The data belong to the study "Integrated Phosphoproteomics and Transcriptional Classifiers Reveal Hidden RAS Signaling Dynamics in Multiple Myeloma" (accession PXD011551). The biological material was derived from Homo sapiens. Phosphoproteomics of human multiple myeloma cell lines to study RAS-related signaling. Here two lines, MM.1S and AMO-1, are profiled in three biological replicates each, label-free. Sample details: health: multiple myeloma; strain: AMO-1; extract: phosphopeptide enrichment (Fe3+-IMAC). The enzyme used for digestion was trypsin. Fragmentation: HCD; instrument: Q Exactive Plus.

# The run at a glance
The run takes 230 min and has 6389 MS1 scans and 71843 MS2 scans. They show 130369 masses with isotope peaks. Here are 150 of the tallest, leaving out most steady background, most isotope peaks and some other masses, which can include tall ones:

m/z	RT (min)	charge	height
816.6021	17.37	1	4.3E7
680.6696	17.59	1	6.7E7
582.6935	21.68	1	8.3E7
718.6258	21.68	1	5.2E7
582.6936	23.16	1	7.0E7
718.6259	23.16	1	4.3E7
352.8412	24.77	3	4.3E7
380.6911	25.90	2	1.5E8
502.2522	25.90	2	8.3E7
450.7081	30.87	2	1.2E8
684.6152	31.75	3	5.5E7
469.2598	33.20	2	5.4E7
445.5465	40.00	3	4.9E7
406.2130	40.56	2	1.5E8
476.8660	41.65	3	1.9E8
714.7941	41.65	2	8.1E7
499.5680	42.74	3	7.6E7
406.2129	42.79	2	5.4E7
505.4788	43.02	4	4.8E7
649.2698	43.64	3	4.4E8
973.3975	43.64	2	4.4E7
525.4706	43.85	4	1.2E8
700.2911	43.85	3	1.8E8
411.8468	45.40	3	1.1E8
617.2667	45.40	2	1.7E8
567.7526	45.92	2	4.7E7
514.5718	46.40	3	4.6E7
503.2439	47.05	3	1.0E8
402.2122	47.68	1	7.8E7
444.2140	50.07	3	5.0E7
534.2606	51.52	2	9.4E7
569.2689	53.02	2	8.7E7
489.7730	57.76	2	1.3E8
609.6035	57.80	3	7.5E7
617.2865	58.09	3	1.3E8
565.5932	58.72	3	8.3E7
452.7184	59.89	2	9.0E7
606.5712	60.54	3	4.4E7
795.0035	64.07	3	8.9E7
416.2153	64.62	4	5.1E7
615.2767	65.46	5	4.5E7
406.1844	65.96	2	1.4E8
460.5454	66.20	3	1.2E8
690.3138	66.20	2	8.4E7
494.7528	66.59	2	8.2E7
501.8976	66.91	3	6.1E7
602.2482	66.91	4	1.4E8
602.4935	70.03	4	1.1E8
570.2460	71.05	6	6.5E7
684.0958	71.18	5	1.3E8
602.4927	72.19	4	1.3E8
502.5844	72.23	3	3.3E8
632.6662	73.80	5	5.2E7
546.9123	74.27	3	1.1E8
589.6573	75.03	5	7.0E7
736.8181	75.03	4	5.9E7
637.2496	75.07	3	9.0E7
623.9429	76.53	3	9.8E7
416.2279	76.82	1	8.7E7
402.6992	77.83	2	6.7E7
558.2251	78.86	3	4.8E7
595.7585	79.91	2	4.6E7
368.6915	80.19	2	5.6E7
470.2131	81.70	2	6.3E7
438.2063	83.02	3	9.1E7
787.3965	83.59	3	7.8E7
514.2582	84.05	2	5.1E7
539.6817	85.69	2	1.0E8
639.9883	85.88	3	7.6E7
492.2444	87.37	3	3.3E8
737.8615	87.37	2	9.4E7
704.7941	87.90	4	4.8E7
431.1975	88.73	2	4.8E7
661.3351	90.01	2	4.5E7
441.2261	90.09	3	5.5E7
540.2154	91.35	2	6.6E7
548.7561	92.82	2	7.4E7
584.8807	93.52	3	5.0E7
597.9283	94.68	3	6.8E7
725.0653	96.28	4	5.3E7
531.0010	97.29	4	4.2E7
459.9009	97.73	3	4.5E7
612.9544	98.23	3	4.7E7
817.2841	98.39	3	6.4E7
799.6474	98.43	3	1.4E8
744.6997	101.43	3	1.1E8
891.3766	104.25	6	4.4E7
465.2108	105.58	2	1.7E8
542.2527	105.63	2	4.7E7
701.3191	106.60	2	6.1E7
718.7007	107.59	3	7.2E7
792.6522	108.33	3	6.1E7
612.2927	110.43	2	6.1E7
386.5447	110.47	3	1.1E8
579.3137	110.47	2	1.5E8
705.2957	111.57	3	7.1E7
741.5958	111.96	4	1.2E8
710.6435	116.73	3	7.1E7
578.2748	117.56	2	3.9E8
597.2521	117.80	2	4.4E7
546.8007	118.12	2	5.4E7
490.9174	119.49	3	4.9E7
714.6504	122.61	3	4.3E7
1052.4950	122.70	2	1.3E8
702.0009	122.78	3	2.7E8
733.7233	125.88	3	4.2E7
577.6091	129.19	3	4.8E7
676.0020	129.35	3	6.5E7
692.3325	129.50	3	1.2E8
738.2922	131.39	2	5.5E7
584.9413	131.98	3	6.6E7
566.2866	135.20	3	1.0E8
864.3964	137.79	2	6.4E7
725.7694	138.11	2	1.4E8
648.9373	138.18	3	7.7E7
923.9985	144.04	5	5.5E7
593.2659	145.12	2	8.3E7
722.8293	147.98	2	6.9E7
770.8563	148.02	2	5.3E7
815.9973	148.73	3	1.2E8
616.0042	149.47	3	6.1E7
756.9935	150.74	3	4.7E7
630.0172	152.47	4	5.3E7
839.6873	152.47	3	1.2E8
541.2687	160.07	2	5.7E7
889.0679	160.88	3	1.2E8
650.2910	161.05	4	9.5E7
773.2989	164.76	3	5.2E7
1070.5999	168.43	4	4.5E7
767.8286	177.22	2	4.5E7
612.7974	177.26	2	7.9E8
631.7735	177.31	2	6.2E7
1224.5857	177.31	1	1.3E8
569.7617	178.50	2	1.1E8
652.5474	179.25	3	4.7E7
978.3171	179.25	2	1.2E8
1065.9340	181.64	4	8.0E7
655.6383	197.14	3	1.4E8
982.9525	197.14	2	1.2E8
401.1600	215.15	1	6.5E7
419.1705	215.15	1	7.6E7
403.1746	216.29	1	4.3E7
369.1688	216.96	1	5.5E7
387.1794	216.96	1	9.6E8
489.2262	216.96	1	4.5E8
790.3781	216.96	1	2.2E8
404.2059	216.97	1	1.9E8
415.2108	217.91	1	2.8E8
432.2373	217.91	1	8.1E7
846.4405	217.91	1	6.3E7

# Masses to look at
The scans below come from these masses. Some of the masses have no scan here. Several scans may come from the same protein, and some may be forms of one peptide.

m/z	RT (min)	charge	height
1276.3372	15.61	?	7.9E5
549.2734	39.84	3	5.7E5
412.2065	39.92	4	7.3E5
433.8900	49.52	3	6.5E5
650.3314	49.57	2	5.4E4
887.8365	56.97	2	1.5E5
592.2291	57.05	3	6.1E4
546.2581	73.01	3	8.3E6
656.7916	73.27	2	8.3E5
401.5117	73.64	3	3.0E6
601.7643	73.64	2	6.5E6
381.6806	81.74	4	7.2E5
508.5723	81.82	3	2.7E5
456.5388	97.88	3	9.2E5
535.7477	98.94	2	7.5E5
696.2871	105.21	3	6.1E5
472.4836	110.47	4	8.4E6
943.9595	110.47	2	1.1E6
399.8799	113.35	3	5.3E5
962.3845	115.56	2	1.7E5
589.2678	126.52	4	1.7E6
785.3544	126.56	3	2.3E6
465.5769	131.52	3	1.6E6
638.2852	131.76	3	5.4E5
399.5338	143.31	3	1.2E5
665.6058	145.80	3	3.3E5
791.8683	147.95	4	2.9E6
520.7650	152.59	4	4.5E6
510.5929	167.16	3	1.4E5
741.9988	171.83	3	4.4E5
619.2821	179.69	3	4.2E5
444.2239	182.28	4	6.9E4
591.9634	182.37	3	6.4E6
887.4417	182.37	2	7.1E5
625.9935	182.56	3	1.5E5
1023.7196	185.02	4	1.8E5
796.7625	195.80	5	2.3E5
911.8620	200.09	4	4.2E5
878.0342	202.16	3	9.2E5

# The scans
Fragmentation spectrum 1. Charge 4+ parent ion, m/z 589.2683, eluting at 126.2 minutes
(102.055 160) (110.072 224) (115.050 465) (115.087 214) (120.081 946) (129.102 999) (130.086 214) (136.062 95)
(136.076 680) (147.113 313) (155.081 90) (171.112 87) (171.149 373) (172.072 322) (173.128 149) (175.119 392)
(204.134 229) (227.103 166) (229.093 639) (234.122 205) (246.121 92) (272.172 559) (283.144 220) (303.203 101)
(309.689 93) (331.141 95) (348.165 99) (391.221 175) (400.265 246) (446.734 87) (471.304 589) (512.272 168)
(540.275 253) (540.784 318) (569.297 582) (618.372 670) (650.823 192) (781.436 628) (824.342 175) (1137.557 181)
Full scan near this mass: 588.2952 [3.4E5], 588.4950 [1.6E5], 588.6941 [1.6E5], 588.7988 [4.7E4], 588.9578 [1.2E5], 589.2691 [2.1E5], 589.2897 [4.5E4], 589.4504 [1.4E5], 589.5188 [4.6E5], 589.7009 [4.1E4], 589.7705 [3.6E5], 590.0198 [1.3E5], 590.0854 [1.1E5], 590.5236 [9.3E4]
ID: GGNFGGRSS(ph)GPYGGGGQYFAKPR
Estimated confidence: 0.55
Also possible: GGNFGGRS(ph)SGPYGGGGQYFAKPR (0.45)
Localization is not certain.
Source protein: Heterogeneous nuclear ribonucleoprotein A1 (HNRNPA1, P09651)
Fragment assignments for the leading candidate:
- b2, 115.05
- immonium F, 120.08
- immonium Y, 136.08
- internal GP, 155.08
- internal GN, 172.07
- y1, 175.12
- b3, 229.09
- y2, 272.17
- y5(2+), 309.69
- y6(2+), 391.22
- y3, 400.27
- y7-NH3(2+), 446.73
- y4, 471.30
- y9(2+), 512.27
- y10(2+), 540.78
- y11(2+), 569.30
- y5, 618.37
- y12(2+), 650.82
- y6, 781.44

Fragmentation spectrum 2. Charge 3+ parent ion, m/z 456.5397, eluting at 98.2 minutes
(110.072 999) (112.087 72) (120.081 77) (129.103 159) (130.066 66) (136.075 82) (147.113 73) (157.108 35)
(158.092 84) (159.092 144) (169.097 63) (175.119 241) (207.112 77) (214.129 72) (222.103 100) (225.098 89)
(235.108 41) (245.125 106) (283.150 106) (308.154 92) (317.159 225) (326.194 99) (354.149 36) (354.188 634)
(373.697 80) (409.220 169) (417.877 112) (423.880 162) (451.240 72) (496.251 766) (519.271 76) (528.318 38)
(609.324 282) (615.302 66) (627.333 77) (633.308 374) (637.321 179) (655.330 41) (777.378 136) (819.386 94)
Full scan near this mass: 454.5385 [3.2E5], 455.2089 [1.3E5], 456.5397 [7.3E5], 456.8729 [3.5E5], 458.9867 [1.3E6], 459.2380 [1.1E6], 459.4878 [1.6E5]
ID: RGS(ph)APWHSFSR
Estimated confidence: 0.99
Source protein: Very large A-kinase anchor protein (CRYBG3, Q68DQ2)
Fragment assignments:
- immonium H, 110.07
- immonium R-NH3, 112.09
- immonium F, 120.08
- y1-H2O, 157.11
- y1-NH3, 158.09
- immonium W, 159.09
- internal AP, 169.10
- y1, 175.12
- internal SF-CO, 207.11
- b2, 214.13
- internal HS, 225.10
- internal SF, 235.11
- y2-NH3, 245.13
- b3-H3PO4, 283.15
- y5-H2O(2+), 308.15
- y5(2+), 317.16
- b4-H3PO4, 354.19
- y3, 409.22
- prec-H3PO4(3+), 423.88
- b5-H3PO4, 451.24
- y4, 496.25
- y5-H2O, 615.30
- y5, 633.31
- b6-H3PO4, 637.32
- y6, 819.39

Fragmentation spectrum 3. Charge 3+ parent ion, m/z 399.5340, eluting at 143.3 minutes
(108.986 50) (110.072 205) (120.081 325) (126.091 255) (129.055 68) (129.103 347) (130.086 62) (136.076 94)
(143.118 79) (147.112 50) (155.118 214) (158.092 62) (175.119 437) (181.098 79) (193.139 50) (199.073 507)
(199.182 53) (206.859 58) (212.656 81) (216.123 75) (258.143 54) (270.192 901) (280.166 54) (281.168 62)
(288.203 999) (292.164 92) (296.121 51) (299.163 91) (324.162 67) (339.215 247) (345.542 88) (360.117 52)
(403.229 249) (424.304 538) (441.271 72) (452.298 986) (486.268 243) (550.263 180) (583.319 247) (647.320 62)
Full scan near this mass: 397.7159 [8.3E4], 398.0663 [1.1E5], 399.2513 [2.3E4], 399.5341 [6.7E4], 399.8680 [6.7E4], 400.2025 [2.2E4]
ID: RLS(ph)LPM(ox)DIR
Estimated confidence: 0.99
Source protein: Cyclin-dependent kinase 18 (CDK18, Q07002)
Fragment assignments:
- y1-NH3, 158.09
- y1, 175.12
- b2, 270.19
- y2, 288.20
- b5(2+), 324.16
- b3-H3PO4, 339.22
- y3, 403.23
- b4-H3PO4, 452.30
- y4-CH4SO, 486.27
- y4, 550.26
- y5-CH4SO, 583.32
- b5, 647.32

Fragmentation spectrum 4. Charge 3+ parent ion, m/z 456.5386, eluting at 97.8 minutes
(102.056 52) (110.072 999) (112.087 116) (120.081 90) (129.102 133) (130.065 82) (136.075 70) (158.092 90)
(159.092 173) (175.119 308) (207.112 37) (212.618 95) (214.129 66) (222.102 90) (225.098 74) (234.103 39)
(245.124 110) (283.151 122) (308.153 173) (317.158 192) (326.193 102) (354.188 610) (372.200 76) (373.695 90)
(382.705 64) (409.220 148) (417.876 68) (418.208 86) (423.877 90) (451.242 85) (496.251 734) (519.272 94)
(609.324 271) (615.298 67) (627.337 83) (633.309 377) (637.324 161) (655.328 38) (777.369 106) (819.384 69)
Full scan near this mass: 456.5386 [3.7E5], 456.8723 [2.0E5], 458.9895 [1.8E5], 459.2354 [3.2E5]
The same precursor as scan 2 and at about the same time. Recurring here: that scan's b2, y1, y3, y4, y5, y5(2+) and y6.
ID: RGS(ph)APWHSFSR
Estimated confidence: 0.99
Source protein: Very large A-kinase anchor protein (CRYBG3, Q68DQ2)
Fragment assignments:
- immonium H, 110.07
- immonium R-NH3, 112.09
- immonium F, 120.08
- y1-NH3, 158.09
- immonium W, 159.09
- y1, 175.12
- b2, 214.13
- internal HS, 225.10
- y2-NH3, 245.12
- b3-H3PO4, 283.15
- y5-H2O(2+), 308.15
- y5(2+), 317.16
- b4-H3PO4, 354.19
- y3, 409.22
- prec-H3PO4(3+), 423.88
- b5-H3PO4, 451.24
- y4, 496.25
- y5-H2O, 615.30
- y5, 633.31
- b6-H3PO4, 637.32
- y6, 819.38

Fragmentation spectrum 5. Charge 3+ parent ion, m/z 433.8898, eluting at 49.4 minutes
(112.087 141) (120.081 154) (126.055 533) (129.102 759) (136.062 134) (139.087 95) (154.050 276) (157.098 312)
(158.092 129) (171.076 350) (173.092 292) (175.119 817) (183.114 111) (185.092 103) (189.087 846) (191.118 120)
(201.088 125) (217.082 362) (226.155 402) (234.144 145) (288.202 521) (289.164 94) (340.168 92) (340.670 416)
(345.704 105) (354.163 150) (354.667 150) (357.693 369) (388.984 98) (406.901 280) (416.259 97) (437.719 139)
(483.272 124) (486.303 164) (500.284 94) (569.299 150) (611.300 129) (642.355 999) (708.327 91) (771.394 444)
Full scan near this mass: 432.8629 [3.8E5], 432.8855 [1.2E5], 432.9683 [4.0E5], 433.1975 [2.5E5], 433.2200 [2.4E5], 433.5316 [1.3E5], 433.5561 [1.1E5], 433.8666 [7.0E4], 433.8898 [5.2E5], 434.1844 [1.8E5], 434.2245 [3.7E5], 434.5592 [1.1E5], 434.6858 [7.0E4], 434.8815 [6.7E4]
ID: SESPKEPEQLR
Estimated confidence: 0.99
Source protein: Heterogeneous nuclear ribonucleoprotein A1 (HNRNPA1, P09651) (or a close relative)
Fragment assignments:
- immonium R-NH3, 112.09
- y1-NH3, 158.09
- y1, 175.12
- a2, 189.09
- b2, 217.08
- y2, 288.20
- y3, 416.26
- y5, 642.36
- y6, 771.39

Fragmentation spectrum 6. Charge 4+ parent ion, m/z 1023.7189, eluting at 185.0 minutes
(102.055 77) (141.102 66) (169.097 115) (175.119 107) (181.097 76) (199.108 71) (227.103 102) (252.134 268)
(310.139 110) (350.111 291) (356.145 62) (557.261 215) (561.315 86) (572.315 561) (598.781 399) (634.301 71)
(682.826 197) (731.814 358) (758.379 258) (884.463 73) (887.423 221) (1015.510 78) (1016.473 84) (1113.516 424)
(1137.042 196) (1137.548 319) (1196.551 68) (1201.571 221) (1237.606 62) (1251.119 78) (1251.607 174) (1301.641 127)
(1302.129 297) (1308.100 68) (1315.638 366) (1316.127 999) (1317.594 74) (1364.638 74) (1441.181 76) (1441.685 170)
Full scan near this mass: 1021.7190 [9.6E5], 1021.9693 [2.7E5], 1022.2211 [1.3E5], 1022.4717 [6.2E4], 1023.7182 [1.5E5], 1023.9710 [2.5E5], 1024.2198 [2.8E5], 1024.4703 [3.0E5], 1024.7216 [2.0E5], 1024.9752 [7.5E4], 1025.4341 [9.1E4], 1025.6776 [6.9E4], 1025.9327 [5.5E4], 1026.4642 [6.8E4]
ID: unknown

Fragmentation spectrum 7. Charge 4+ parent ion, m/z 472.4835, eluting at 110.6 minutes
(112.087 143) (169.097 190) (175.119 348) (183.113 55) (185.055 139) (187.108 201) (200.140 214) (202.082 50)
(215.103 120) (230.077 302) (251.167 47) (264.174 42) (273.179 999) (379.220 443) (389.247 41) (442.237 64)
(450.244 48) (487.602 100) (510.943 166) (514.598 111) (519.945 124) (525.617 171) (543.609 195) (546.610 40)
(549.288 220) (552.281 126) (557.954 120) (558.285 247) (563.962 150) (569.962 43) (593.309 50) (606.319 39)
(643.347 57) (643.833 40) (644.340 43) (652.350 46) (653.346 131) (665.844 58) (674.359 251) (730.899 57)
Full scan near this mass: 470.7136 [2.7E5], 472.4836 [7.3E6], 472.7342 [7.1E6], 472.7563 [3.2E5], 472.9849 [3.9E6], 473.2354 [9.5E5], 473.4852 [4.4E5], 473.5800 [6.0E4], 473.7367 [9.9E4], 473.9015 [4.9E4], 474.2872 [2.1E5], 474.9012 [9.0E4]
ID: VDNLTYRTS(ph)PDTLRR
Estimated confidence: 0.65
Also possible: VDNLT(ph)YRTSPDTLRR (0.15); VDNLTYRT(ph)SPDTLRR (0.10)
Localization is not certain.
Source protein: Serine/arginine-rich splicing factor 2 (SRSF2, Q01130)
Fragment assignments for the leading candidate:
- immonium R-NH3, 112.09
- y1, 175.12
- a2, 187.11
- internal DN-CO, 202.08
- b2, 215.10
- internal DN, 230.08
- y4-H2O(2+), 264.17
- y4(2+), 273.18
- y6(2+), 379.22
- y5-NH3, 643.35
- y11-H3PO4(2+), 674.36
- y12-H3PO4(2+), 730.90

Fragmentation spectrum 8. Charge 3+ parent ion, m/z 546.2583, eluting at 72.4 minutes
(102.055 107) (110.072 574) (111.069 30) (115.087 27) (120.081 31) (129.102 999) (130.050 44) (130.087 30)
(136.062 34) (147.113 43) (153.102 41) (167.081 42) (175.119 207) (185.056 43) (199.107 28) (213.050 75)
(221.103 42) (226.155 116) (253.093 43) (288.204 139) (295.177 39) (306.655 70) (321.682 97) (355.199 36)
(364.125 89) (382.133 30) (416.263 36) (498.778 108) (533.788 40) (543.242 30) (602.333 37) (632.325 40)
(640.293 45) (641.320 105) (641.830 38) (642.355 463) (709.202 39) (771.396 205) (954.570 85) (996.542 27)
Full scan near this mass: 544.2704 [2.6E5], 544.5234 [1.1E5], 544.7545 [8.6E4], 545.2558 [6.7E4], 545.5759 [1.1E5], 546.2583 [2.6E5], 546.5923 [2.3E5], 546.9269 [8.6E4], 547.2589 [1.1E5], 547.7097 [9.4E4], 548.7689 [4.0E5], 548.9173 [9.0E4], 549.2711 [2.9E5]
Against scan 5, this peptide measures about 337.11 Da heavier. Shared peaks include scan 5's y1, y2, y3, y5 and y6.
ID: (ac)-SKSES(ph)PKEPEQLR
Estimated confidence: 0.80
Also possible: (ac)-SKS(ph)ESPKEPEQLR (0.20)
Localization is not certain.
Source protein: Heterogeneous nuclear ribonucleoprotein A1 (HNRNPA1, P09651) (or a close relative)
Fragment assignments for the leading candidate:
- a1, 102.06
- b1, 130.05
- y1, 175.12
- y2, 288.20
- y5(2+), 321.68
- internal PKE, 355.20
- y3, 416.26
- y8(2+), 498.78
- b5-H3PO4, 543.24
- b6-H3PO4, 640.29
- y11-H3PO4(2+), 641.32
- y5, 642.36
- y6, 771.40
- y8, 996.54

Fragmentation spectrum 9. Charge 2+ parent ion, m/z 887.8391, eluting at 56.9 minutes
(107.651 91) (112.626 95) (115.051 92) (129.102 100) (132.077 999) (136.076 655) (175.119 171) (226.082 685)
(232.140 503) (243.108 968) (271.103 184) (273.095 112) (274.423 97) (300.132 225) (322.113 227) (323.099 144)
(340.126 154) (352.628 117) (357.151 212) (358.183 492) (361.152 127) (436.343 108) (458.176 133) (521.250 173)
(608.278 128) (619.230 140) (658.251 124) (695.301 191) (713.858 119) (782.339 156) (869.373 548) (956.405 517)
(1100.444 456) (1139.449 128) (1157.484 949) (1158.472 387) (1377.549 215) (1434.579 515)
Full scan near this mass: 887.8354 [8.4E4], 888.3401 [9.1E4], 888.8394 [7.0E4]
ID: NQGGYGGSSSSSSYGS(ph)GR
Estimated confidence: 0.99
Source protein: Heterogeneous nuclear ribonucleoprotein A1 (HNRNPA1, P09651) (or a close relative)
Fragment assignments:
- internal GG, 115.05
- immonium Y, 136.08
- y1, 175.12
- b2-NH3, 226.08
- y2, 232.14
- b2, 243.11
- b3, 300.13
- b4-NH3, 340.13
- b4, 357.15
- y4-H3PO4, 358.18
- y5-H3PO4, 521.25
- y6-H3PO4, 608.28
- y8-H3PO4, 782.34
- y9-H3PO4, 869.37
- y10-H3PO4, 956.41
- y13-H3PO4, 1157.48
- y16-H3PO4, 1434.58

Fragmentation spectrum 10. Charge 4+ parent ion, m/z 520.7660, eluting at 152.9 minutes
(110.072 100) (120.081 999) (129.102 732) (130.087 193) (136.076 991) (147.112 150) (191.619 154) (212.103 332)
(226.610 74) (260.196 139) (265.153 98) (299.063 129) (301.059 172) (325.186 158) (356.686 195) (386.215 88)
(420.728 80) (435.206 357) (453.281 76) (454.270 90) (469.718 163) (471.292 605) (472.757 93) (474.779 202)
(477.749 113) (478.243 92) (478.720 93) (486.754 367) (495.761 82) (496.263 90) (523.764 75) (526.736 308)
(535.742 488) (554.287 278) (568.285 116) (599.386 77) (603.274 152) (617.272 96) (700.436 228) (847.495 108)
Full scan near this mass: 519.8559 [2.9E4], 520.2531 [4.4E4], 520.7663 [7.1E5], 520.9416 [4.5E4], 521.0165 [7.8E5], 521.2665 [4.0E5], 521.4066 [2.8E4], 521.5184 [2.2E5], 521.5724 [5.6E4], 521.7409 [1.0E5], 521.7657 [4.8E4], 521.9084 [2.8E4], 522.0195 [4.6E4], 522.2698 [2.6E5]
ID: RRS(ph)FLESNYFTKPNLK
Estimated confidence: 0.99
Source protein: Zinc finger C3H1 domain-containing protein (ZFC3H1, O60293)
Fragment assignments:
- immonium F, 120.08
- y1-H2O, 129.10
- y1-NH3, 130.09
- immonium Y, 136.08
- y1, 147.11
- b3-H3PO4(2+), 191.62
- internal PN, 212.10
- y2, 260.20
- b4-H3PO4(2+), 265.15
- internal PNL, 325.19
- b6-H3PO4(2+), 386.22
- b6(2+), 435.21
- y4-H2O, 453.28
- y4-NH3, 454.27
- b7-H2O(2+), 469.72
- y4, 471.29
- b7(2+), 478.72
- b8-H3PO4(2+), 486.75
- b8-H2O(2+), 526.74
- b8(2+), 535.74
- b9-H3PO4(2+), 568.29
- y5, 599.39
- b9(2+), 617.27
- y6, 700.44
- y7, 847.50

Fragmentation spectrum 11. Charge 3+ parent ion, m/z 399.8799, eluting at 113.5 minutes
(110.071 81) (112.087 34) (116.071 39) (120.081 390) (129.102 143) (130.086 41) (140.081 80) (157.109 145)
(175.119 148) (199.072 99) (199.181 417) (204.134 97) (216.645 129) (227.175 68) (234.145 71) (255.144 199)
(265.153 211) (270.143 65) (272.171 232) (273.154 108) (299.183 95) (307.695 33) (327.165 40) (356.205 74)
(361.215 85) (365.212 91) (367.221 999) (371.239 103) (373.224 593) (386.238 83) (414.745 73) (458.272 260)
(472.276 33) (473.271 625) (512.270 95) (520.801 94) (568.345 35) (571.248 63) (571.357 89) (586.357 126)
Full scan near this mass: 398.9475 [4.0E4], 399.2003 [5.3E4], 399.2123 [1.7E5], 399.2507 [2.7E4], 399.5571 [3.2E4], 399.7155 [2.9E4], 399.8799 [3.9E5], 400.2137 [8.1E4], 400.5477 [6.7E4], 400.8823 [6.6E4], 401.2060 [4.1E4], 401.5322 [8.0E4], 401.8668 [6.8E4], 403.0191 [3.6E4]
ID: RRFS(ph)LSVPR
Estimated confidence: 0.99
Source protein: Cyclin-dependent kinase 18 (CDK18, Q07002)
Fragment assignments:
- immonium R-NH3, 112.09
- immonium F, 120.08
- b2(2+), 157.11
- y1, 175.12
- y2-NH3, 255.14
- b4-H3PO4(2+), 265.15
- y2, 272.17
- b6-H3PO4(2+), 365.21
- prec-H3PO4(3+), 367.22
- y3, 371.24
- b7-H3PO4(2+), 414.75
- y4, 458.27
- y8-H3PO4(2+), 472.28
- y5, 571.36

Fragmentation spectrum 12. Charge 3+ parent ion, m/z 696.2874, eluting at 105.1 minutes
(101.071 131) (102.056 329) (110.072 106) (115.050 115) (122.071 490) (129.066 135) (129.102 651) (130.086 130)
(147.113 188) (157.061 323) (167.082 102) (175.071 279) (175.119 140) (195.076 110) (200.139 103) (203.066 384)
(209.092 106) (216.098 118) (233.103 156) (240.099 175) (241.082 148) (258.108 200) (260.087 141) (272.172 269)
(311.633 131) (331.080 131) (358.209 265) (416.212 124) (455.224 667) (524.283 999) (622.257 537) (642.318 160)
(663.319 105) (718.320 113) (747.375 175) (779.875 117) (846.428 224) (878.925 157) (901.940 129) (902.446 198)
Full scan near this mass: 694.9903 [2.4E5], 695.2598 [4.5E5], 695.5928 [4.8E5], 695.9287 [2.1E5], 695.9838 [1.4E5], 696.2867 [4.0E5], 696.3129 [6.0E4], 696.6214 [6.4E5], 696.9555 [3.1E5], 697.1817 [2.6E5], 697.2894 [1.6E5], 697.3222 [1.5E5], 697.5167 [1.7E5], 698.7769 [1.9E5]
ID: SDGSDTTEQESTNLPS(ph)PNK
Estimated confidence: 0.90
Source protein: Very large A-kinase anchor protein (CRYBG3, Q68DQ2)
Fragment assignments:
- immonium Q, 101.07
- immonium E, 102.06
- y1-H2O, 129.10
- y1-NH3, 130.09
- y1, 147.11
- a2, 175.07
- b2, 203.07
- b3, 260.09
- y5(2+), 311.63
- y3, 358.21
- internal STNL, 416.21
- y5-H3PO4, 524.28
- y5, 622.26
- y12-H3PO4(2+), 663.32
- y6-NH3, 718.32

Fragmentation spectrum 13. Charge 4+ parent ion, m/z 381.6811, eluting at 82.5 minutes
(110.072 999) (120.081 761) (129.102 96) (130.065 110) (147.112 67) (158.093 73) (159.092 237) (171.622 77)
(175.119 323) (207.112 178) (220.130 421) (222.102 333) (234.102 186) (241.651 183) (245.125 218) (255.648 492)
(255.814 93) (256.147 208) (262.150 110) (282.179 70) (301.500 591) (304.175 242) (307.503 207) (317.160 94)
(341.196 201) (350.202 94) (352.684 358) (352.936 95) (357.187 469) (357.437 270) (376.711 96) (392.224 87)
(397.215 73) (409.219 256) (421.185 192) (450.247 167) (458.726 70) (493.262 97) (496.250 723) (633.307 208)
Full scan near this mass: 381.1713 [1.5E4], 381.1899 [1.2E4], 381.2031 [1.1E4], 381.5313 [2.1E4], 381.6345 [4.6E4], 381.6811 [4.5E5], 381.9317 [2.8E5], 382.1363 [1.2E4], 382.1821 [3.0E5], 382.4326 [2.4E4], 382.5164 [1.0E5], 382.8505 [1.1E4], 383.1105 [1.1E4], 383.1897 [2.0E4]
Against scan 2, the neutral mass is about 156.10 Da heavier. Recurring here: scan 2's y1, y3, y4, y5 and y5(2+).
ID: RRGS(ph)APWHSFSR
Estimated confidence: 0.99
Source protein: Very large A-kinase anchor protein (CRYBG3, Q68DQ2)
Fragment assignments:
- immonium H, 110.07
- immonium F, 120.08
- y1-NH3, 158.09
- immonium W, 159.09
- y1, 175.12
- b4-H3PO4(2+), 220.13
- y2-NH3, 245.13
- b5-H3PO4(2+), 255.65
- y2, 262.15
- b6-H3PO4(2+), 304.18
- y5(2+), 317.16
- prec-H3PO4(4+), 357.19
- prec-H3PO4(4+)+i, 357.44
- b7-H3PO4(2+), 397.22
- y3, 409.22
- y7(2+), 458.73
- y4, 496.25
- y5, 633.31

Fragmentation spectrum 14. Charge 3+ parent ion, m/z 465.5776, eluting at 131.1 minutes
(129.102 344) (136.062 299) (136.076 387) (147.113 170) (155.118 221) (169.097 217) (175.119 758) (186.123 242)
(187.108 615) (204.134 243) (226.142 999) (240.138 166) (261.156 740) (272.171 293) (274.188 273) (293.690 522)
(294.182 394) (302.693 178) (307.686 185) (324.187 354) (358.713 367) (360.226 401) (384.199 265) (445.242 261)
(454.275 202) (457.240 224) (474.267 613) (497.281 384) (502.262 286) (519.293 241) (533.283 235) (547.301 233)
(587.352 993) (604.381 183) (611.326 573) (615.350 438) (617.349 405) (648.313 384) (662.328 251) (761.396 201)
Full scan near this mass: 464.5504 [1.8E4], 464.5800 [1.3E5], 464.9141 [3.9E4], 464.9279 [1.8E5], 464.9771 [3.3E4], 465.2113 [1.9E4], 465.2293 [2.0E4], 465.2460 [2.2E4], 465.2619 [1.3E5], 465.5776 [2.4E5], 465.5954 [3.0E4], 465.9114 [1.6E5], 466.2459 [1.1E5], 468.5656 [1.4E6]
ID: RASS(ph)LNVLNVGGK
Estimated confidence: 0.70
Also possible: RAS(ph)SLNVLNVGGK (0.30)
Localization is not certain.
Source protein: Isoform J of Kinesin light chain 1 (KLC1, Q07866-4) (or a close relative)
Fragment assignments for the leading candidate:
- y1-H2O, 129.10
- y1, 147.11
- y2-H2O, 186.12
- y2-NH3, 187.11
- y2, 204.13
- y3, 261.16
- y6(2+), 294.18
- y4, 360.23
- b4-H3PO4, 384.20
- y5-NH3, 457.24
- y5, 474.27
- b5-H3PO4, 497.28
- y6, 587.35
- b6-H3PO4, 611.33

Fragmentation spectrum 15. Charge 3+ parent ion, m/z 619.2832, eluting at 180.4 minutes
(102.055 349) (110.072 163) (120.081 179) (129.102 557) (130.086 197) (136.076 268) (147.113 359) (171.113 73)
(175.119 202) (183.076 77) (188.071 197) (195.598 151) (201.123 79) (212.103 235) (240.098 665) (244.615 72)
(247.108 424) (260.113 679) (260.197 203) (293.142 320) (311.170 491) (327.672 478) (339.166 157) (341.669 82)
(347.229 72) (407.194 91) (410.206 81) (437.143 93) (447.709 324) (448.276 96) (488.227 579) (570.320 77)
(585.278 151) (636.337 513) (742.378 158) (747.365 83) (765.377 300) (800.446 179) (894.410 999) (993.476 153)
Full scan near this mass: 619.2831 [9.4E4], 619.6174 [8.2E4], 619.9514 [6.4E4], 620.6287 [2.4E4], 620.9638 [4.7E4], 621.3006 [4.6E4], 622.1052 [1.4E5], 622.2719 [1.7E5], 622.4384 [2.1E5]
ID: (ac)-S(ph)YGRPPPDVEGMTSLK
Estimated confidence: 0.99
Source protein: Serine/arginine-rich splicing factor 2 (SRSF2, Q01130)
Fragment assignments:
- immonium E, 102.06
- y1-H2O, 129.10
- y1-NH3, 130.09
- immonium Y, 136.08
- y1, 147.11
- internal SL, 201.12
- b4-H3PO4(2+), 244.62
- y2, 260.20
- b5-H3PO4(2+), 293.14
- b6-H3PO4(2+), 341.67
- y3, 347.23
- internal PPPD, 407.19
- b8-H3PO4(2+), 447.71
- y4, 448.28
- b4-H3PO4, 488.23
- b5-H3PO4, 585.28
- y6, 636.34
- y14(2+), 742.38
- y7-H2O, 747.37
- y7, 765.38
- b8-H3PO4, 894.41
- b9-H3PO4, 993.48

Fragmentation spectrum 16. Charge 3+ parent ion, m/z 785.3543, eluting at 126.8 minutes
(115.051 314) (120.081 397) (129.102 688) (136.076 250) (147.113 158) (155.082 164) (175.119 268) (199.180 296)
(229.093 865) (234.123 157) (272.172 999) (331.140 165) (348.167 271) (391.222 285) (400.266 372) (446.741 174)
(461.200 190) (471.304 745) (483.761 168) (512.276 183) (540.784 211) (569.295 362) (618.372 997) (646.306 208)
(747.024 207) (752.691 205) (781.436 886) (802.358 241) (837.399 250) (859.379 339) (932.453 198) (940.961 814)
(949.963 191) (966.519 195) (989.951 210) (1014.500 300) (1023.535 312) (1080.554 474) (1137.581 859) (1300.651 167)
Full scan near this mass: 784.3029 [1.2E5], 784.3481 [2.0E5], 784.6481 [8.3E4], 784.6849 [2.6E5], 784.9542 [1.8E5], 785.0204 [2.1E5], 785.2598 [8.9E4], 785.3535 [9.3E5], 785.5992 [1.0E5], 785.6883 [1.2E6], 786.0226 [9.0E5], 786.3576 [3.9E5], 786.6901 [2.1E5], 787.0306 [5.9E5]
ID: GGNFGGRSS(ph)GPYGGGGQYFAKPR
Estimated confidence: 0.60
Also possible: GGNFGGRS(ph)SGPYGGGGQYFAKPR (0.35)
Localization is not certain.
Source protein: Heterogeneous nuclear ribonucleoprotein A1 (HNRNPA1, P09651)
Fragment assignments for the leading candidate:
- b2, 115.05
- immonium F, 120.08
- immonium Y, 136.08
- internal GP, 155.08
- y1, 175.12
- b3, 229.09
- y2, 272.17
- y6(2+), 391.22
- y3, 400.27
- y7-NH3(2+), 446.74
- y4, 471.30
- y8(2+), 483.76
- y9(2+), 512.28
- y10(2+), 540.78
- y11(2+), 569.30
- y5, 618.37
- b7, 646.31
- prec-H3PO4(3+), 752.69
- y6, 781.44
- b9-H3PO4, 802.36
- b10-H3PO4, 859.38
- y19-H3PO4(2+), 940.96
- y8, 966.52
- y19(2+), 989.95
- y20-H3PO4(2+), 1014.50
- y9, 1023.54
- y10, 1080.55
- y11, 1137.58
- y12, 1300.65

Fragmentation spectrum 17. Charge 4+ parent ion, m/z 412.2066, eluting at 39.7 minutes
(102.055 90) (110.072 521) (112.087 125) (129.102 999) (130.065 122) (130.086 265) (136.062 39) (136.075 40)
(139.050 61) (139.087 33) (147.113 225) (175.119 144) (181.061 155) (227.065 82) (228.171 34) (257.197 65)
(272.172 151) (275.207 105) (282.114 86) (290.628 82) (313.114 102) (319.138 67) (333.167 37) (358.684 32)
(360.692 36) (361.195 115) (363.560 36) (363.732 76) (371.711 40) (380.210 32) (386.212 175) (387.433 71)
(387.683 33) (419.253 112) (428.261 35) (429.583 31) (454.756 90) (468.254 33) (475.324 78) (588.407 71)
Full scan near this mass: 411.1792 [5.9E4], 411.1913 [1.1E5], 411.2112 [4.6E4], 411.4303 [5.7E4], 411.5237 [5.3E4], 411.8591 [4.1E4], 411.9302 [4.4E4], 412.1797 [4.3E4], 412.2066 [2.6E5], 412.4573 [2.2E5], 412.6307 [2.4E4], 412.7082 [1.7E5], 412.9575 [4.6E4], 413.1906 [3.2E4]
ID: EDS(ph)QRPGAHLTVKK
Estimated confidence: 0.90
Source protein: Heterogeneous nuclear ribonucleoprotein A1 (HNRNPA1, P09651) (or a close relative)
Fragment assignments:
- a1, 102.06
- immonium H, 110.07
- immonium R-NH3, 112.09
- y1-H2O, 129.10
- y1-NH3, 130.09
- y1, 147.11
- b2-H2O, 227.07
- y2-H2O, 257.20
- y2, 275.21
- y4, 475.32
- y5, 588.41

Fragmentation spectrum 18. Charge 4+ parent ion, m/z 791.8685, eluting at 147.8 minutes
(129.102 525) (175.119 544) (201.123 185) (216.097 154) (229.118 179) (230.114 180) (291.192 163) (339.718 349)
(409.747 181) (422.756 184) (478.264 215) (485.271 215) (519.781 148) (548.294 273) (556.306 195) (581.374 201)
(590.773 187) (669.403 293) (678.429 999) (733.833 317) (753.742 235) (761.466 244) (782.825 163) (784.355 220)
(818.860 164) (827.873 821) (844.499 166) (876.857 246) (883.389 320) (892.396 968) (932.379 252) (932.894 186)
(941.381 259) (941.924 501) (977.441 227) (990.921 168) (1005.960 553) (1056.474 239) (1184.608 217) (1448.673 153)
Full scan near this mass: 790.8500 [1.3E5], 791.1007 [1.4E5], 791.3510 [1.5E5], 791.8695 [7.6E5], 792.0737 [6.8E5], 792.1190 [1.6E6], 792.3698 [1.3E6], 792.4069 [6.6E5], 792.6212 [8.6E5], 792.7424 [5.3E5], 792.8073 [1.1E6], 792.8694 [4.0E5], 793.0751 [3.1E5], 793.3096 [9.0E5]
ID: KAEGVALTNATGAVESTSQAGDRGSVS(ph)SYDR
Estimated confidence: 0.40
Also possible: KAEGVALTNATGAVESTSQAGDRGSVSS(ph)YDR (0.30); KAEGVALTNATGAVESTSQAGDRGS(ph)VSSYDR (0.15)
Localization is not certain.
Source protein: Protein kinase C and casein kinase substrate in neurons protein 1 (PACSIN1, Q9BY11)
Fragment assignments for the leading candidate:
- y1, 175.12
- internal VE-CO, 201.12
- internal TN, 216.10
- internal VE, 229.12
- internal ATG, 230.11
- b10(2+), 478.26
- b5, 485.27
- b11-H2O(2+), 519.78
- b12-H2O(2+), 548.29
- b6, 556.31
- y11-H3PO4(2+), 590.77
- b7, 669.40
- y14-H3PO4(2+), 733.83
- y14(2+), 782.83
- y15-H3PO4(2+), 784.36
- y16-H3PO4(2+), 827.87
- y16(2+), 876.86
- y17-H3PO4(2+), 892.40
- y17-H2O(2+), 932.38
- y17(2+), 941.38
- y18-H3PO4(2+), 941.92
- y19-H3PO4(2+), 977.44
- y18(2+), 990.92
- y20-H3PO4(2+), 1005.96
- y21-H3PO4(2+), 1056.47
- b13, 1184.61

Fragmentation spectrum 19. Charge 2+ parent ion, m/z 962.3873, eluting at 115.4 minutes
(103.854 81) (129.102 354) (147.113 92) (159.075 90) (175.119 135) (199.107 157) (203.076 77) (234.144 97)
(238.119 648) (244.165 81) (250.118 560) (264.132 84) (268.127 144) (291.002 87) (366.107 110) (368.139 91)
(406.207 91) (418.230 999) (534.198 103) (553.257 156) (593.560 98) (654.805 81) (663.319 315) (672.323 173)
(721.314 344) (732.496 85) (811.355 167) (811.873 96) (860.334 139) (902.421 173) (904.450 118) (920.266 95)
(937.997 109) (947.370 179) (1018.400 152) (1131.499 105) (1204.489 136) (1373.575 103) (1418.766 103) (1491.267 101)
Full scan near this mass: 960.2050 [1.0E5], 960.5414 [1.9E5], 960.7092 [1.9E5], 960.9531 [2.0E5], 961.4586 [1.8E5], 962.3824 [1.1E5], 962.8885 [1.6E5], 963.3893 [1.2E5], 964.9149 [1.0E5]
ID: DAPTS(ph)PASVASSSST(ph)PSSK
Estimated confidence: 0.45
Also possible: DAPTS(ph)PASVASSSS(ph)TPSSK (0.20); DAPTS(ph)PASVASSS(ph)STPSSK (0.15); DAPTS(ph)PASVASS(ph)SSTPSSK (0.05); another sequence or form (0.15)
Localization is not certain.
Source protein: Transducin-like enhancer protein 3 (TLE3, Q04726)
Fragment assignments for the leading candidate:
- y1-H2O, 129.10
- y1, 147.11
- a2, 159.08
- y2, 234.14
- internal PTS(ph), 366.11
- y4, 418.23
- internal PTS(ph)PA, 534.20
- y15-H3PO4(2+), 721.31
- y8, 860.33
- y9, 947.37
- y10, 1018.40
- y12, 1204.49

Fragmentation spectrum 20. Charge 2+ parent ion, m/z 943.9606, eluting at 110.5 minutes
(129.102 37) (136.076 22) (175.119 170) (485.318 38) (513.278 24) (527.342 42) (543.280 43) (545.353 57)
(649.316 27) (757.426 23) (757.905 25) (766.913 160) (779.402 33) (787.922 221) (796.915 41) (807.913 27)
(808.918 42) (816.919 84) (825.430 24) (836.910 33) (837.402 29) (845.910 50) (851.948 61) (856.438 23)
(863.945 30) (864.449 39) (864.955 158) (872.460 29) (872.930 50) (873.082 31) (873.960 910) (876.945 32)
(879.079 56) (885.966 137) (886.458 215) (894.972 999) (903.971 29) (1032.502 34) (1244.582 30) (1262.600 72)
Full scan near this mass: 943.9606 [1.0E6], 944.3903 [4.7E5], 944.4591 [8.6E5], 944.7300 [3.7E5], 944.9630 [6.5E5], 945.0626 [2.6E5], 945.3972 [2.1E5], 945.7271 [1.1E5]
ID: VDNLTYRTS(ph)PDTLRR
Estimated confidence: 0.60
Also possible: VDNLTYRTSPDT(ph)LRR (0.20); VDNLTYRT(ph)SPDTLRR (0.05)
Localization is not certain.
Source protein: Serine/arginine-rich splicing factor 2 (SRSF2, Q01130)
Fragment assignments for the leading candidate:
- immonium Y, 136.08
- y1, 175.12
- y4-H2O, 527.34
- b5, 543.28
- y4, 545.35
- y6, 757.43
- y13-H3PO4(2+), 787.92
- b14-H3PO4(2+), 807.91
- y13(2+), 836.91
- prec-H3PO4(2+), 894.97
- b9-H3PO4, 1032.50
- b11-H3PO4, 1244.58

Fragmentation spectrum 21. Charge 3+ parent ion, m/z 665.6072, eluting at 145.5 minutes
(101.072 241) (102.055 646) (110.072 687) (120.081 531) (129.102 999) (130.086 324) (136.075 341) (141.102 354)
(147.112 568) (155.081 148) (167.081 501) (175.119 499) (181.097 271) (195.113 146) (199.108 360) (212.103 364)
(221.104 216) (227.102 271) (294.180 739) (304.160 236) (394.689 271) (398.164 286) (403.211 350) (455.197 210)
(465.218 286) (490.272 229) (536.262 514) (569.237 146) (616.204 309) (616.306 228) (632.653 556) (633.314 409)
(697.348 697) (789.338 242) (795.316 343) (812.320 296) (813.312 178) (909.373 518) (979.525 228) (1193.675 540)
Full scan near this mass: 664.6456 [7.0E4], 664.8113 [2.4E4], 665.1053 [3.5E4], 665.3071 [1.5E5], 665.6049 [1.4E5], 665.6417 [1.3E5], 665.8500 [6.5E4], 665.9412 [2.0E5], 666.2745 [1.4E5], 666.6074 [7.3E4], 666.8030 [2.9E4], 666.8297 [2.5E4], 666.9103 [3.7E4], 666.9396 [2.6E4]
ID: APFHT(ph)PPEEPNEC(cam)DFK
Estimated confidence: 0.90
Source protein: Protein DBF4 homolog A (DBF4, Q9UBU7)
Fragment assignments:
- immonium E, 102.06
- immonium H, 110.07
- immonium F, 120.08
- y1-H2O, 129.10
- y1-NH3, 130.09
- a2, 141.10
- y1, 147.11
- y2, 294.18
- b5-H3PO4, 536.26
- y4, 569.24
- internal PNEC(cam)D, 616.20
- b6-H3PO4, 633.31
- y6, 812.32
- y7, 909.37

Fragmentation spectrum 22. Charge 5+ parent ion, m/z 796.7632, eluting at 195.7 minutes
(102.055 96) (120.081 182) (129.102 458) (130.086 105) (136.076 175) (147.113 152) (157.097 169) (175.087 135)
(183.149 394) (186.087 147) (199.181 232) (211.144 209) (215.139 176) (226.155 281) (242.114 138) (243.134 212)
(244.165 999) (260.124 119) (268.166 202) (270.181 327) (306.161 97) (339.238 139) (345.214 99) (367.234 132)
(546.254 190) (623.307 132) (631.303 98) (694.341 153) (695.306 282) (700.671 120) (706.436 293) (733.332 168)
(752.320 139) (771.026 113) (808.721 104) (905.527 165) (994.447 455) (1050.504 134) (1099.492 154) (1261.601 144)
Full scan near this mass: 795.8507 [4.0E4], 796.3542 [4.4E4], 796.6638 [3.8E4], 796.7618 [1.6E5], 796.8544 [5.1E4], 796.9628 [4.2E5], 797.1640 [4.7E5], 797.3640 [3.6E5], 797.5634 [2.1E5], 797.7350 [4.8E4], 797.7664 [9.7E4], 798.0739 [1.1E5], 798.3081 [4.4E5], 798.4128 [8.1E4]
ID: LEGPPEANADPLGVLINS(ph)DS(ph)ES(ph)DKEEKPQHSVIPK
Estimated confidence: 0.65
Also possible: another sequence or form (0.35)
Source protein: FMR1-interacting protein NUFIP1 (NUFIP1, Q9UHK0), if the peptide is right
Fragment assignments:
- immonium E, 102.06
- y1-H2O, 129.10
- y1-NH3, 130.09
- y1, 147.11
- a2, 215.14
- y2-H2O, 226.16
- b2, 243.13
- y2, 244.17
- internal PLG, 268.17
- internal LGV, 270.18
- y3-H2O, 339.24
- y9(3+), 345.21
- internal PLGV, 367.23
- b6, 623.31
- b7, 694.34
- y8, 905.53
- b10, 994.45
- b13, 1261.60

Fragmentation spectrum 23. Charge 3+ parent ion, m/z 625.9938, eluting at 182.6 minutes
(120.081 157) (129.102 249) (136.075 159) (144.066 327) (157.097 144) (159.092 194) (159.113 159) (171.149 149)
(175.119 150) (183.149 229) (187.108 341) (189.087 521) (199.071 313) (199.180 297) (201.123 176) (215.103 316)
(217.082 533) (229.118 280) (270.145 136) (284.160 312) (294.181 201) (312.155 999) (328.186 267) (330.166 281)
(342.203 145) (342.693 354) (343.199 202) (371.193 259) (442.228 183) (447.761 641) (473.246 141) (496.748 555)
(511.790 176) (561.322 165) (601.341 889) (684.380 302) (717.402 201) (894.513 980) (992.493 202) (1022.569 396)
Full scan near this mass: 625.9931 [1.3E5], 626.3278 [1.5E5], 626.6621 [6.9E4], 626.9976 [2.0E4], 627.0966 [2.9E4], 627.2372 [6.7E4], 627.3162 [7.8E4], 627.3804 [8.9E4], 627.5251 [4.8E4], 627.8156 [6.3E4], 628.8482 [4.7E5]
ID: DTIIDVVGAPLT(ph)PNSRK
Estimated confidence: 0.90
Source protein: DNA methyltransferase 1-associated protein 1 (DMAP1, Q9NPF5)
Fragment assignments:
- y1-H2O, 129.10
- internal VG, 157.10
- internal DV-CO, 187.11
- a2, 189.09
- b2-H2O, 199.07
- internal ID-CO, 201.12
- internal DV, 215.10
- b2, 217.08
- internal ID, 229.12
- b3-H2O, 312.16
- internal IDV, 328.19
- b3, 330.17
- internal IID, 342.20
- y6-H3PO4(2+), 342.69
- internal DVVG, 371.19
- y8-H3PO4(2+), 447.76
- y8(2+), 496.75
- y10-H3PO4(2+), 511.79
- y11-H3PO4(2+), 561.32
- y5, 601.34
- y6-H3PO4, 684.38
- y8-H3PO4, 894.51
- y8, 992.49
- y10-H3PO4, 1022.57

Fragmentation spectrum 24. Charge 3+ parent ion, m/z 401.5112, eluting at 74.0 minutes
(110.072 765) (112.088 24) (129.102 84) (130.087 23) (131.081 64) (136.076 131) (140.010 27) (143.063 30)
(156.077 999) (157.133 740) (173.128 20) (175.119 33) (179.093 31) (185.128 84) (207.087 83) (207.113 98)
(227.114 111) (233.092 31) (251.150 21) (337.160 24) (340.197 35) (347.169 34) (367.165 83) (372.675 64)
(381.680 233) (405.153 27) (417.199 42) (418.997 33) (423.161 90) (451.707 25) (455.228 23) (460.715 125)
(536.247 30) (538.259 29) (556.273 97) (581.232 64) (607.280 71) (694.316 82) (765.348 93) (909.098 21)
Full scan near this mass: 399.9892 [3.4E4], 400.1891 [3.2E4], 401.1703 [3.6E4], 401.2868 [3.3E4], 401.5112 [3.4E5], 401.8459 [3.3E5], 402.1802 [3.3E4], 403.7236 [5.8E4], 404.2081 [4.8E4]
ID: ALSAS(ph)HTDLAH
Estimated confidence: 0.98
Source protein: Isoform J of Kinesin light chain 1 (KLC1, Q07866-4) (or a close relative)
Fragment assignments:
- immonium H, 110.07
- y1, 156.08
- a2, 157.13
- b2, 185.13
- y2, 227.11
- y3, 340.20
- y6(2+), 347.17
- y7-H3PO4(2+), 381.68
- y8-H3PO4(2+), 417.20
- b8-H2O(2+), 423.16
- y4, 455.23
- y9-H3PO4(2+), 460.72
- y5-H2O, 538.26
- y5, 556.27
- b8-H3PO4, 765.35

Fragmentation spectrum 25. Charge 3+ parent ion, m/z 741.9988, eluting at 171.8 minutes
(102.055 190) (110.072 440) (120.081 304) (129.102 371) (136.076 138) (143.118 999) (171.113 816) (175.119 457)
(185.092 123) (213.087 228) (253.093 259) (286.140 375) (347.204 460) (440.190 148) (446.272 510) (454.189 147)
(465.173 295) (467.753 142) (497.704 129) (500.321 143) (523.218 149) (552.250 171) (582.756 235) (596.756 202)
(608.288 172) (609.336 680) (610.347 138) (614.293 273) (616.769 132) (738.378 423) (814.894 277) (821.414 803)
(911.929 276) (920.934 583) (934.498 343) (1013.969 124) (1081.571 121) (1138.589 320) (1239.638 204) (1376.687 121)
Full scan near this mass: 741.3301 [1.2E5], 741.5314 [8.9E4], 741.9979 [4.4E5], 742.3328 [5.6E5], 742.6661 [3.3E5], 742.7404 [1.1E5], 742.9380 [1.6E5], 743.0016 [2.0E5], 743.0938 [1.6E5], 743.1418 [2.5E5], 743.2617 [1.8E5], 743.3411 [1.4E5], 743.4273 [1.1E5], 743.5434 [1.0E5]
ID: VADPDHDHTGFLT(ph)EYVATR
Estimated confidence: 0.99
Source protein: Mitogen-activated protein kinase 1 (MAPK1, P28482)
Fragment assignments:
- immonium E, 102.06
- immonium H, 110.07
- immonium F, 120.08
- immonium Y, 136.08
- a2, 143.12
- b2, 171.11
- y1, 175.12
- internal DP-CO, 185.09
- internal DP, 213.09
- internal DH, 253.09
- b3, 286.14
- y3, 347.20
- y4, 446.27
- internal DPDH, 465.17
- y8-H3PO4(2+), 467.75
- b10(2+), 523.22
- b11(2+), 596.76
- y5, 609.34
- y6, 738.38
- y14-H3PO4(2+), 814.89
- y7-H3PO4, 821.41
- y16-H3PO4(2+), 920.93
- y8-H3PO4, 934.50
- y18-H3PO4(2+), 1013.97
- y9-H3PO4, 1081.57
- y10-H3PO4, 1138.59
- y11-H3PO4, 1239.64
- y12-H3PO4, 1376.69

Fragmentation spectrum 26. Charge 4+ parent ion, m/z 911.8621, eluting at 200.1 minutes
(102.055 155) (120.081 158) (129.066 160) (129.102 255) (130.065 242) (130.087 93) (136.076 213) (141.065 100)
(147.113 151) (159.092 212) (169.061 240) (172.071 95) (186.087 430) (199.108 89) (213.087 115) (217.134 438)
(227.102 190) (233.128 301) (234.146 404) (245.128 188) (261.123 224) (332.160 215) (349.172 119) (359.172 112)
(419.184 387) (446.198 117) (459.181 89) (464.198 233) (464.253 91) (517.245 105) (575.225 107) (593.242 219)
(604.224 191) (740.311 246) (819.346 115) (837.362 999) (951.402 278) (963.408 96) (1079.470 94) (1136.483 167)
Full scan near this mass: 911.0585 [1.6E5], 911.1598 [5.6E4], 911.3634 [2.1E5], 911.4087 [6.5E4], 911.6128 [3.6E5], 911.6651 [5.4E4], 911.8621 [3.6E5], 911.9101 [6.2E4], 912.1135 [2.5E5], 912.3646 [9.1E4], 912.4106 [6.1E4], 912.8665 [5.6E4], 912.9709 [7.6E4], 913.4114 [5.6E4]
ID: GQPYATEWS(ph)DDESGNPFGGSETNGGANPFEDDSK at M+2
Estimated confidence: 0.40
Also possible: GQPYATEWSDDES(ph)GNPFGGSETNGGANPFEDDSK at M+2 (0.25); GQPYAT(ph)EWSDDESGNPFGGSETNGGANPFEDDSK at M+2 (0.20); another sequence or form (0.15)
Localization is not certain.
Source protein: Protein kinase C and casein kinase substrate in neurons protein 1 (PACSIN1, Q9BY11)
Fragment assignments for the leading candidate:
- immonium E, 102.06
- immonium F, 120.08
- internal GA, 129.07
- y1-H2O, 129.10
- y1-NH3, 130.09
- immonium Y, 136.08
- y1, 147.11
- immonium W, 159.09
- b2-NH3, 169.06
- internal GN, 172.07
- b2, 186.09
- internal PF-CO, 217.13
- internal PY-CO, 233.13
- y2, 234.15
- internal PF, 245.13
- internal PY, 261.12
- internal PYA, 332.16
- y3, 349.17
- internal NPF, 359.17
- y7(2+), 419.18
- b4, 446.20
- y4, 464.20
- b5, 517.25
- y5-H2O, 575.23
- y5, 593.24
- internal PFEDD, 604.22
- y6, 740.31
- y7-H2O, 819.35
- y7, 837.36
- y8, 951.40
- y19(2+), 963.41
- y10, 1079.47
- y11, 1136.48

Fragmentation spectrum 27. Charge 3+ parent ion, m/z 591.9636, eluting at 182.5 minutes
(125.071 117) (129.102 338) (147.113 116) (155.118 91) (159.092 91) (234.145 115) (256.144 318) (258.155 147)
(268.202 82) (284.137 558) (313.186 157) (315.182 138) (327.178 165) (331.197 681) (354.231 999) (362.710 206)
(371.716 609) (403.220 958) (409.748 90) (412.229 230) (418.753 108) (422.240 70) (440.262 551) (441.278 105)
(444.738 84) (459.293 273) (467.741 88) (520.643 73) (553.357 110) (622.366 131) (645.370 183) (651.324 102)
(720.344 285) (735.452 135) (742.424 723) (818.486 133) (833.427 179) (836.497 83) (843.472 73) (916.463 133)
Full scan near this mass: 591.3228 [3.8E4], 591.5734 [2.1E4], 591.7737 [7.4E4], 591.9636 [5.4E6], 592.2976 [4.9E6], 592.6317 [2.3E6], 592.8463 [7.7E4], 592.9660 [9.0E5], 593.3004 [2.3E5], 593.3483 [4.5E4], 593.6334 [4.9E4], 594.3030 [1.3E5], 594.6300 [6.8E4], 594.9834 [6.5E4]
ID: RTS(ph)IIS(ph)LTPWKPSK
Estimated confidence: 0.95
Source protein: Protein EVI2B (EVI2B, P34910)
Fragment assignments:
- y1-H2O, 129.10
- y1, 147.11
- immonium W, 159.09
- y2, 234.15
- internal PW-CO, 256.14
- b2, 258.16
- internal PW, 284.14
- y3-H2O, 313.19
- internal WK, 315.18
- b3-H3PO4, 327.18
- y3, 331.20
- y6-H2O(2+), 362.71
- y6(2+), 371.72
- y7(2+), 422.24
- b4-H3PO4, 440.26
- y4-H2O, 441.28
- y4, 459.29
- b8-H3PO4(2+), 467.74
- y5, 645.37
- b5, 651.32
- b6-H3PO4, 720.34
- y6, 742.42
- b7-H3PO4, 833.43
- y7, 843.47

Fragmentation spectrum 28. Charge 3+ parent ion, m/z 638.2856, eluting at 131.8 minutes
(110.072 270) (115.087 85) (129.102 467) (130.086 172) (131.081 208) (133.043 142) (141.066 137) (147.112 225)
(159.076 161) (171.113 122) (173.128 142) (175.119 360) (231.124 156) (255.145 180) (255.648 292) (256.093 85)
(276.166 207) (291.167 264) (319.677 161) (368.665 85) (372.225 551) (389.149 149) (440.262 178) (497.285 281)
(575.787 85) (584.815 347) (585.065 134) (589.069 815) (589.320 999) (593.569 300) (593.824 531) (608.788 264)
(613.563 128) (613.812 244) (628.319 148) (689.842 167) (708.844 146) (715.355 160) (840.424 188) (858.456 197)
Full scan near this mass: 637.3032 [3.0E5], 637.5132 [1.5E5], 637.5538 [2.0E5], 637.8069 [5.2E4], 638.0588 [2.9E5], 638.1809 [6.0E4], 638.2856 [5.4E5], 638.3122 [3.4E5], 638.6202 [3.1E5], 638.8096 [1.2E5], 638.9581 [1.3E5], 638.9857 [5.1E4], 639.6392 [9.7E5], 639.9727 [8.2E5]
ID: ASDTC(cam)LDVIGGRDT(ph)PGAK
Estimated confidence: 0.90
Source protein: Very large A-kinase anchor protein (CRYBG3, Q68DQ2)
Fragment assignments:
- y1-H2O, 129.10
- y1-NH3, 130.09
- a2, 131.08
- immonium C(cam), 133.04
- b2-H2O, 141.07
- y1, 147.11
- b2, 159.08
- b3-H2O, 256.09
- y4, 372.23
- y11(2+), 575.79
- y13(2+), 689.84
- y9-H3PO4, 840.42

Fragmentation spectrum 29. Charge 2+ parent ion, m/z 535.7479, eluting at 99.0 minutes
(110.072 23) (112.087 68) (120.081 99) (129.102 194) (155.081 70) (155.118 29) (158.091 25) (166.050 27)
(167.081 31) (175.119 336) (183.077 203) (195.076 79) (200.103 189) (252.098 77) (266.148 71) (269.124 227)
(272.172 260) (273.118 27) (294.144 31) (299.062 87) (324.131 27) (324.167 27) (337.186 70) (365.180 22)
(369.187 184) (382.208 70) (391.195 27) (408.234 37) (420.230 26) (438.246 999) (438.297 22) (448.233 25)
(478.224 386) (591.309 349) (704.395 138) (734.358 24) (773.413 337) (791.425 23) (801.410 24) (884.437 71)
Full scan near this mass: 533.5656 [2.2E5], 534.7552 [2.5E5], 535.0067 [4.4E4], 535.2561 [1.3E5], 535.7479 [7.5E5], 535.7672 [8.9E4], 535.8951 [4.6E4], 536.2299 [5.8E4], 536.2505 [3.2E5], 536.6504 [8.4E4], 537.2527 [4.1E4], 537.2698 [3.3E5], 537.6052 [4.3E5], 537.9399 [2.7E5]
ID: AQS(ph)LLSTDR
Estimated confidence: 0.99
Source protein: 26S proteasome non-ATPase regulatory subunit 11 (PSMD11, O00231)
Fragment assignments:
- immonium R-NH3, 112.09
- y1-NH3, 158.09
- y1, 175.12
- b2-NH3, 183.08
- b2, 200.10
- b3-H3PO4, 269.12
- y2-NH3, 273.12
- b4-H3PO4, 382.21
- y3, 391.20
- y4, 478.22
- y5, 591.31
- y6, 704.40
- y7-H3PO4, 773.41

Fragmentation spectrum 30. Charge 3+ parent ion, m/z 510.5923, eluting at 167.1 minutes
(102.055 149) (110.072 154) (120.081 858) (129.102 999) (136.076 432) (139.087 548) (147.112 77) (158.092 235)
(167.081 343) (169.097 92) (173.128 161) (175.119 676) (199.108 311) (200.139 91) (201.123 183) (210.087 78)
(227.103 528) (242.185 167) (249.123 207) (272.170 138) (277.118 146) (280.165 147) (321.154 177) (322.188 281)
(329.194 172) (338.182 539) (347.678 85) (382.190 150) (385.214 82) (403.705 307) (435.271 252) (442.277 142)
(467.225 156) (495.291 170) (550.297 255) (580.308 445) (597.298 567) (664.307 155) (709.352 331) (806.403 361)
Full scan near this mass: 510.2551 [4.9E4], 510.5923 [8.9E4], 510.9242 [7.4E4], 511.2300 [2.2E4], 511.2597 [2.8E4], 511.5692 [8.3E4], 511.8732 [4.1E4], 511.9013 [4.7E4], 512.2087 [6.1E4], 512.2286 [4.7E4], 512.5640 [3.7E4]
ID: KLS(ph)TTLPEIEYR
Estimated confidence: 0.45
Also possible: KLSTT(ph)LPEIEYR (0.30); KLST(ph)TLPEIEYR (0.25)
Localization is not certain.
Source protein: Macoilin (MACO1, Q8N5G2)
Fragment assignments for the leading candidate:
- immonium E, 102.06
- immonium Y, 136.08
- y1-NH3, 158.09
- y1, 175.12
- b2, 242.19
- y2-NH3, 321.15
- y2, 338.18
- y6(2+), 403.71
- y3, 467.23
- y4, 580.31
- y5, 709.35
- y6, 806.40

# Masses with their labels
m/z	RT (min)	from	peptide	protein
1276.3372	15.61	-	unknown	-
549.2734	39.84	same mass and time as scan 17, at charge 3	EDS(ph)QRPGAHLTVKK	HNRNPA1 (or a close relative)
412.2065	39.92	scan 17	EDS(ph)QRPGAHLTVKK	HNRNPA1 (or a close relative)
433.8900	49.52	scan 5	SESPKEPEQLR	HNRNPA1 (or a close relative)
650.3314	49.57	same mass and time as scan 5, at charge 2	SESPKEPEQLR	HNRNPA1 (or a close relative)
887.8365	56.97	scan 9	NQGGYGGSSSSSSYGS(ph)GR	HNRNPA1 (or a close relative)
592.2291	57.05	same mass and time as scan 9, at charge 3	NQGGYGGSSSSSSYGS(ph)GR	HNRNPA1 (or a close relative)
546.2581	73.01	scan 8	(ac)-SKSES(ph)PKEPEQLR (site uncertain)	HNRNPA1 (or a close relative)
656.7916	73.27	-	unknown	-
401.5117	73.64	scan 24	ALSAS(ph)HTDLAH	KLC1 (or a close relative)
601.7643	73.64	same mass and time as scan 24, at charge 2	ALSAS(ph)HTDLAH	KLC1 (or a close relative)
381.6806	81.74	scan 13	RRGS(ph)APWHSFSR	CRYBG3
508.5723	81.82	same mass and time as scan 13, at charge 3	RRGS(ph)APWHSFSR	CRYBG3
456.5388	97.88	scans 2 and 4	RGS(ph)APWHSFSR	CRYBG3
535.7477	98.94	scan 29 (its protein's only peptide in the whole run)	AQS(ph)LLSTDR	PSMD11 (rests on one peptide)
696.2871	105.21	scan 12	SDGSDTTEQESTNLPS(ph)PNK	CRYBG3
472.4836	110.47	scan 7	VDNLTYRTS(ph)PDTLRR (site uncertain)	SRSF2
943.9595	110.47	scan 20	VDNLTYRTS(ph)PDTLRR (site uncertain)	SRSF2
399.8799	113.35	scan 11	RRFS(ph)LSVPR	CDK18
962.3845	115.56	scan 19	DAPTS(ph)PASVASSSST(ph)PSSK (site uncertain)	TLE3
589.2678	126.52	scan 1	GGNFGGRSS(ph)GPYGGGGQYFAKPR (site uncertain)	HNRNPA1
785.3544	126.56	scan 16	GGNFGGRSS(ph)GPYGGGGQYFAKPR (site uncertain)	HNRNPA1
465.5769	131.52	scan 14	RASS(ph)LNVLNVGGK (site uncertain)	KLC1 (or a close relative)
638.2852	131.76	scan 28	ASDTC(cam)LDVIGGRDT(ph)PGAK	CRYBG3
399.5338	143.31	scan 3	RLS(ph)LPM(ox)DIR	CDK18
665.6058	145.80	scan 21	APFHT(ph)PPEEPNEC(cam)DFK	DBF4
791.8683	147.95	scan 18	KAEGVALTNATGAVESTSQAGDRGSVS(ph)SYDR (site uncertain)	PACSIN1
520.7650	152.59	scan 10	RRS(ph)FLESNYFTKPNLK	ZFC3H1
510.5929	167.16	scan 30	KLS(ph)TTLPEIEYR (site uncertain)	MACO1
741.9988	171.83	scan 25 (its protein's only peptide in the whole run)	VADPDHDHTGFLT(ph)EYVATR	MAPK1 (rests on one peptide)
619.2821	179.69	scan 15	(ac)-S(ph)YGRPPPDVEGMTSLK	SRSF2
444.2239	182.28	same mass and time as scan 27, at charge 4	RTS(ph)IIS(ph)LTPWKPSK	EVI2B
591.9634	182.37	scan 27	RTS(ph)IIS(ph)LTPWKPSK	EVI2B
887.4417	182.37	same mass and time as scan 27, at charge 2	RTS(ph)IIS(ph)LTPWKPSK	EVI2B
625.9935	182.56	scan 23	DTIIDVVGAPLT(ph)PNSRK	DMAP1
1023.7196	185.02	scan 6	unknown	-
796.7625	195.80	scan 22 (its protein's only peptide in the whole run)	LEGPPEANADPLGVLINS(ph)DS(ph)ES(ph)DKEEKPQHSVIPK (uncertain)	NUFIP1, if the peptide is right (rests on one peptide)
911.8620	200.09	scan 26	GQPYATEWS(ph)DDESGNPFGGSETNGGANPFEDDSK at M+2 (site uncertain)	PACSIN1
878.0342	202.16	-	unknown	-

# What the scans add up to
- Scans 1, 5, 8, 9, 16 and 17: 5 peptides of Heterogeneous nuclear ribonucleoprotein A1 (HNRNPA1, P09651). These scans cover residues 2-14, 93-106 and 330-370 of its 372 residues. 4 of the peptides could also come from a close relative.
- Scans 2, 4, 12, 13 and 28: 4 peptides of Very large A-kinase anchor protein (CRYBG3, Q68DQ2). These scans cover residues 6-17, 442-460 and 2889-2906 of its 2970 residues.
- Scans 3 and 11: 2 peptides of Cyclin-dependent kinase 18 (CDK18, Q07002). These scans cover residues 11-19 and 96-104 of its 474 residues.
- Scans 7, 15 and 20: 2 peptides of Serine/arginine-rich splicing factor 2 (SRSF2, Q01130). These scans cover residues 2-32 of its 221 residues.
- Scans 14 and 24: 2 peptides of Isoform J of Kinesin light chain 1 (KLC1, Q07866-4). These scans cover residues 597-609 and 627-637 of its 637 residues. Each could also come from a close relative.
- Scans 18 and 26: 2 peptides of Protein kinase C and casein kinase substrate in neurons protein 1 (PACSIN1, Q9BY11). These scans cover residues 322-386 of its 444 residues.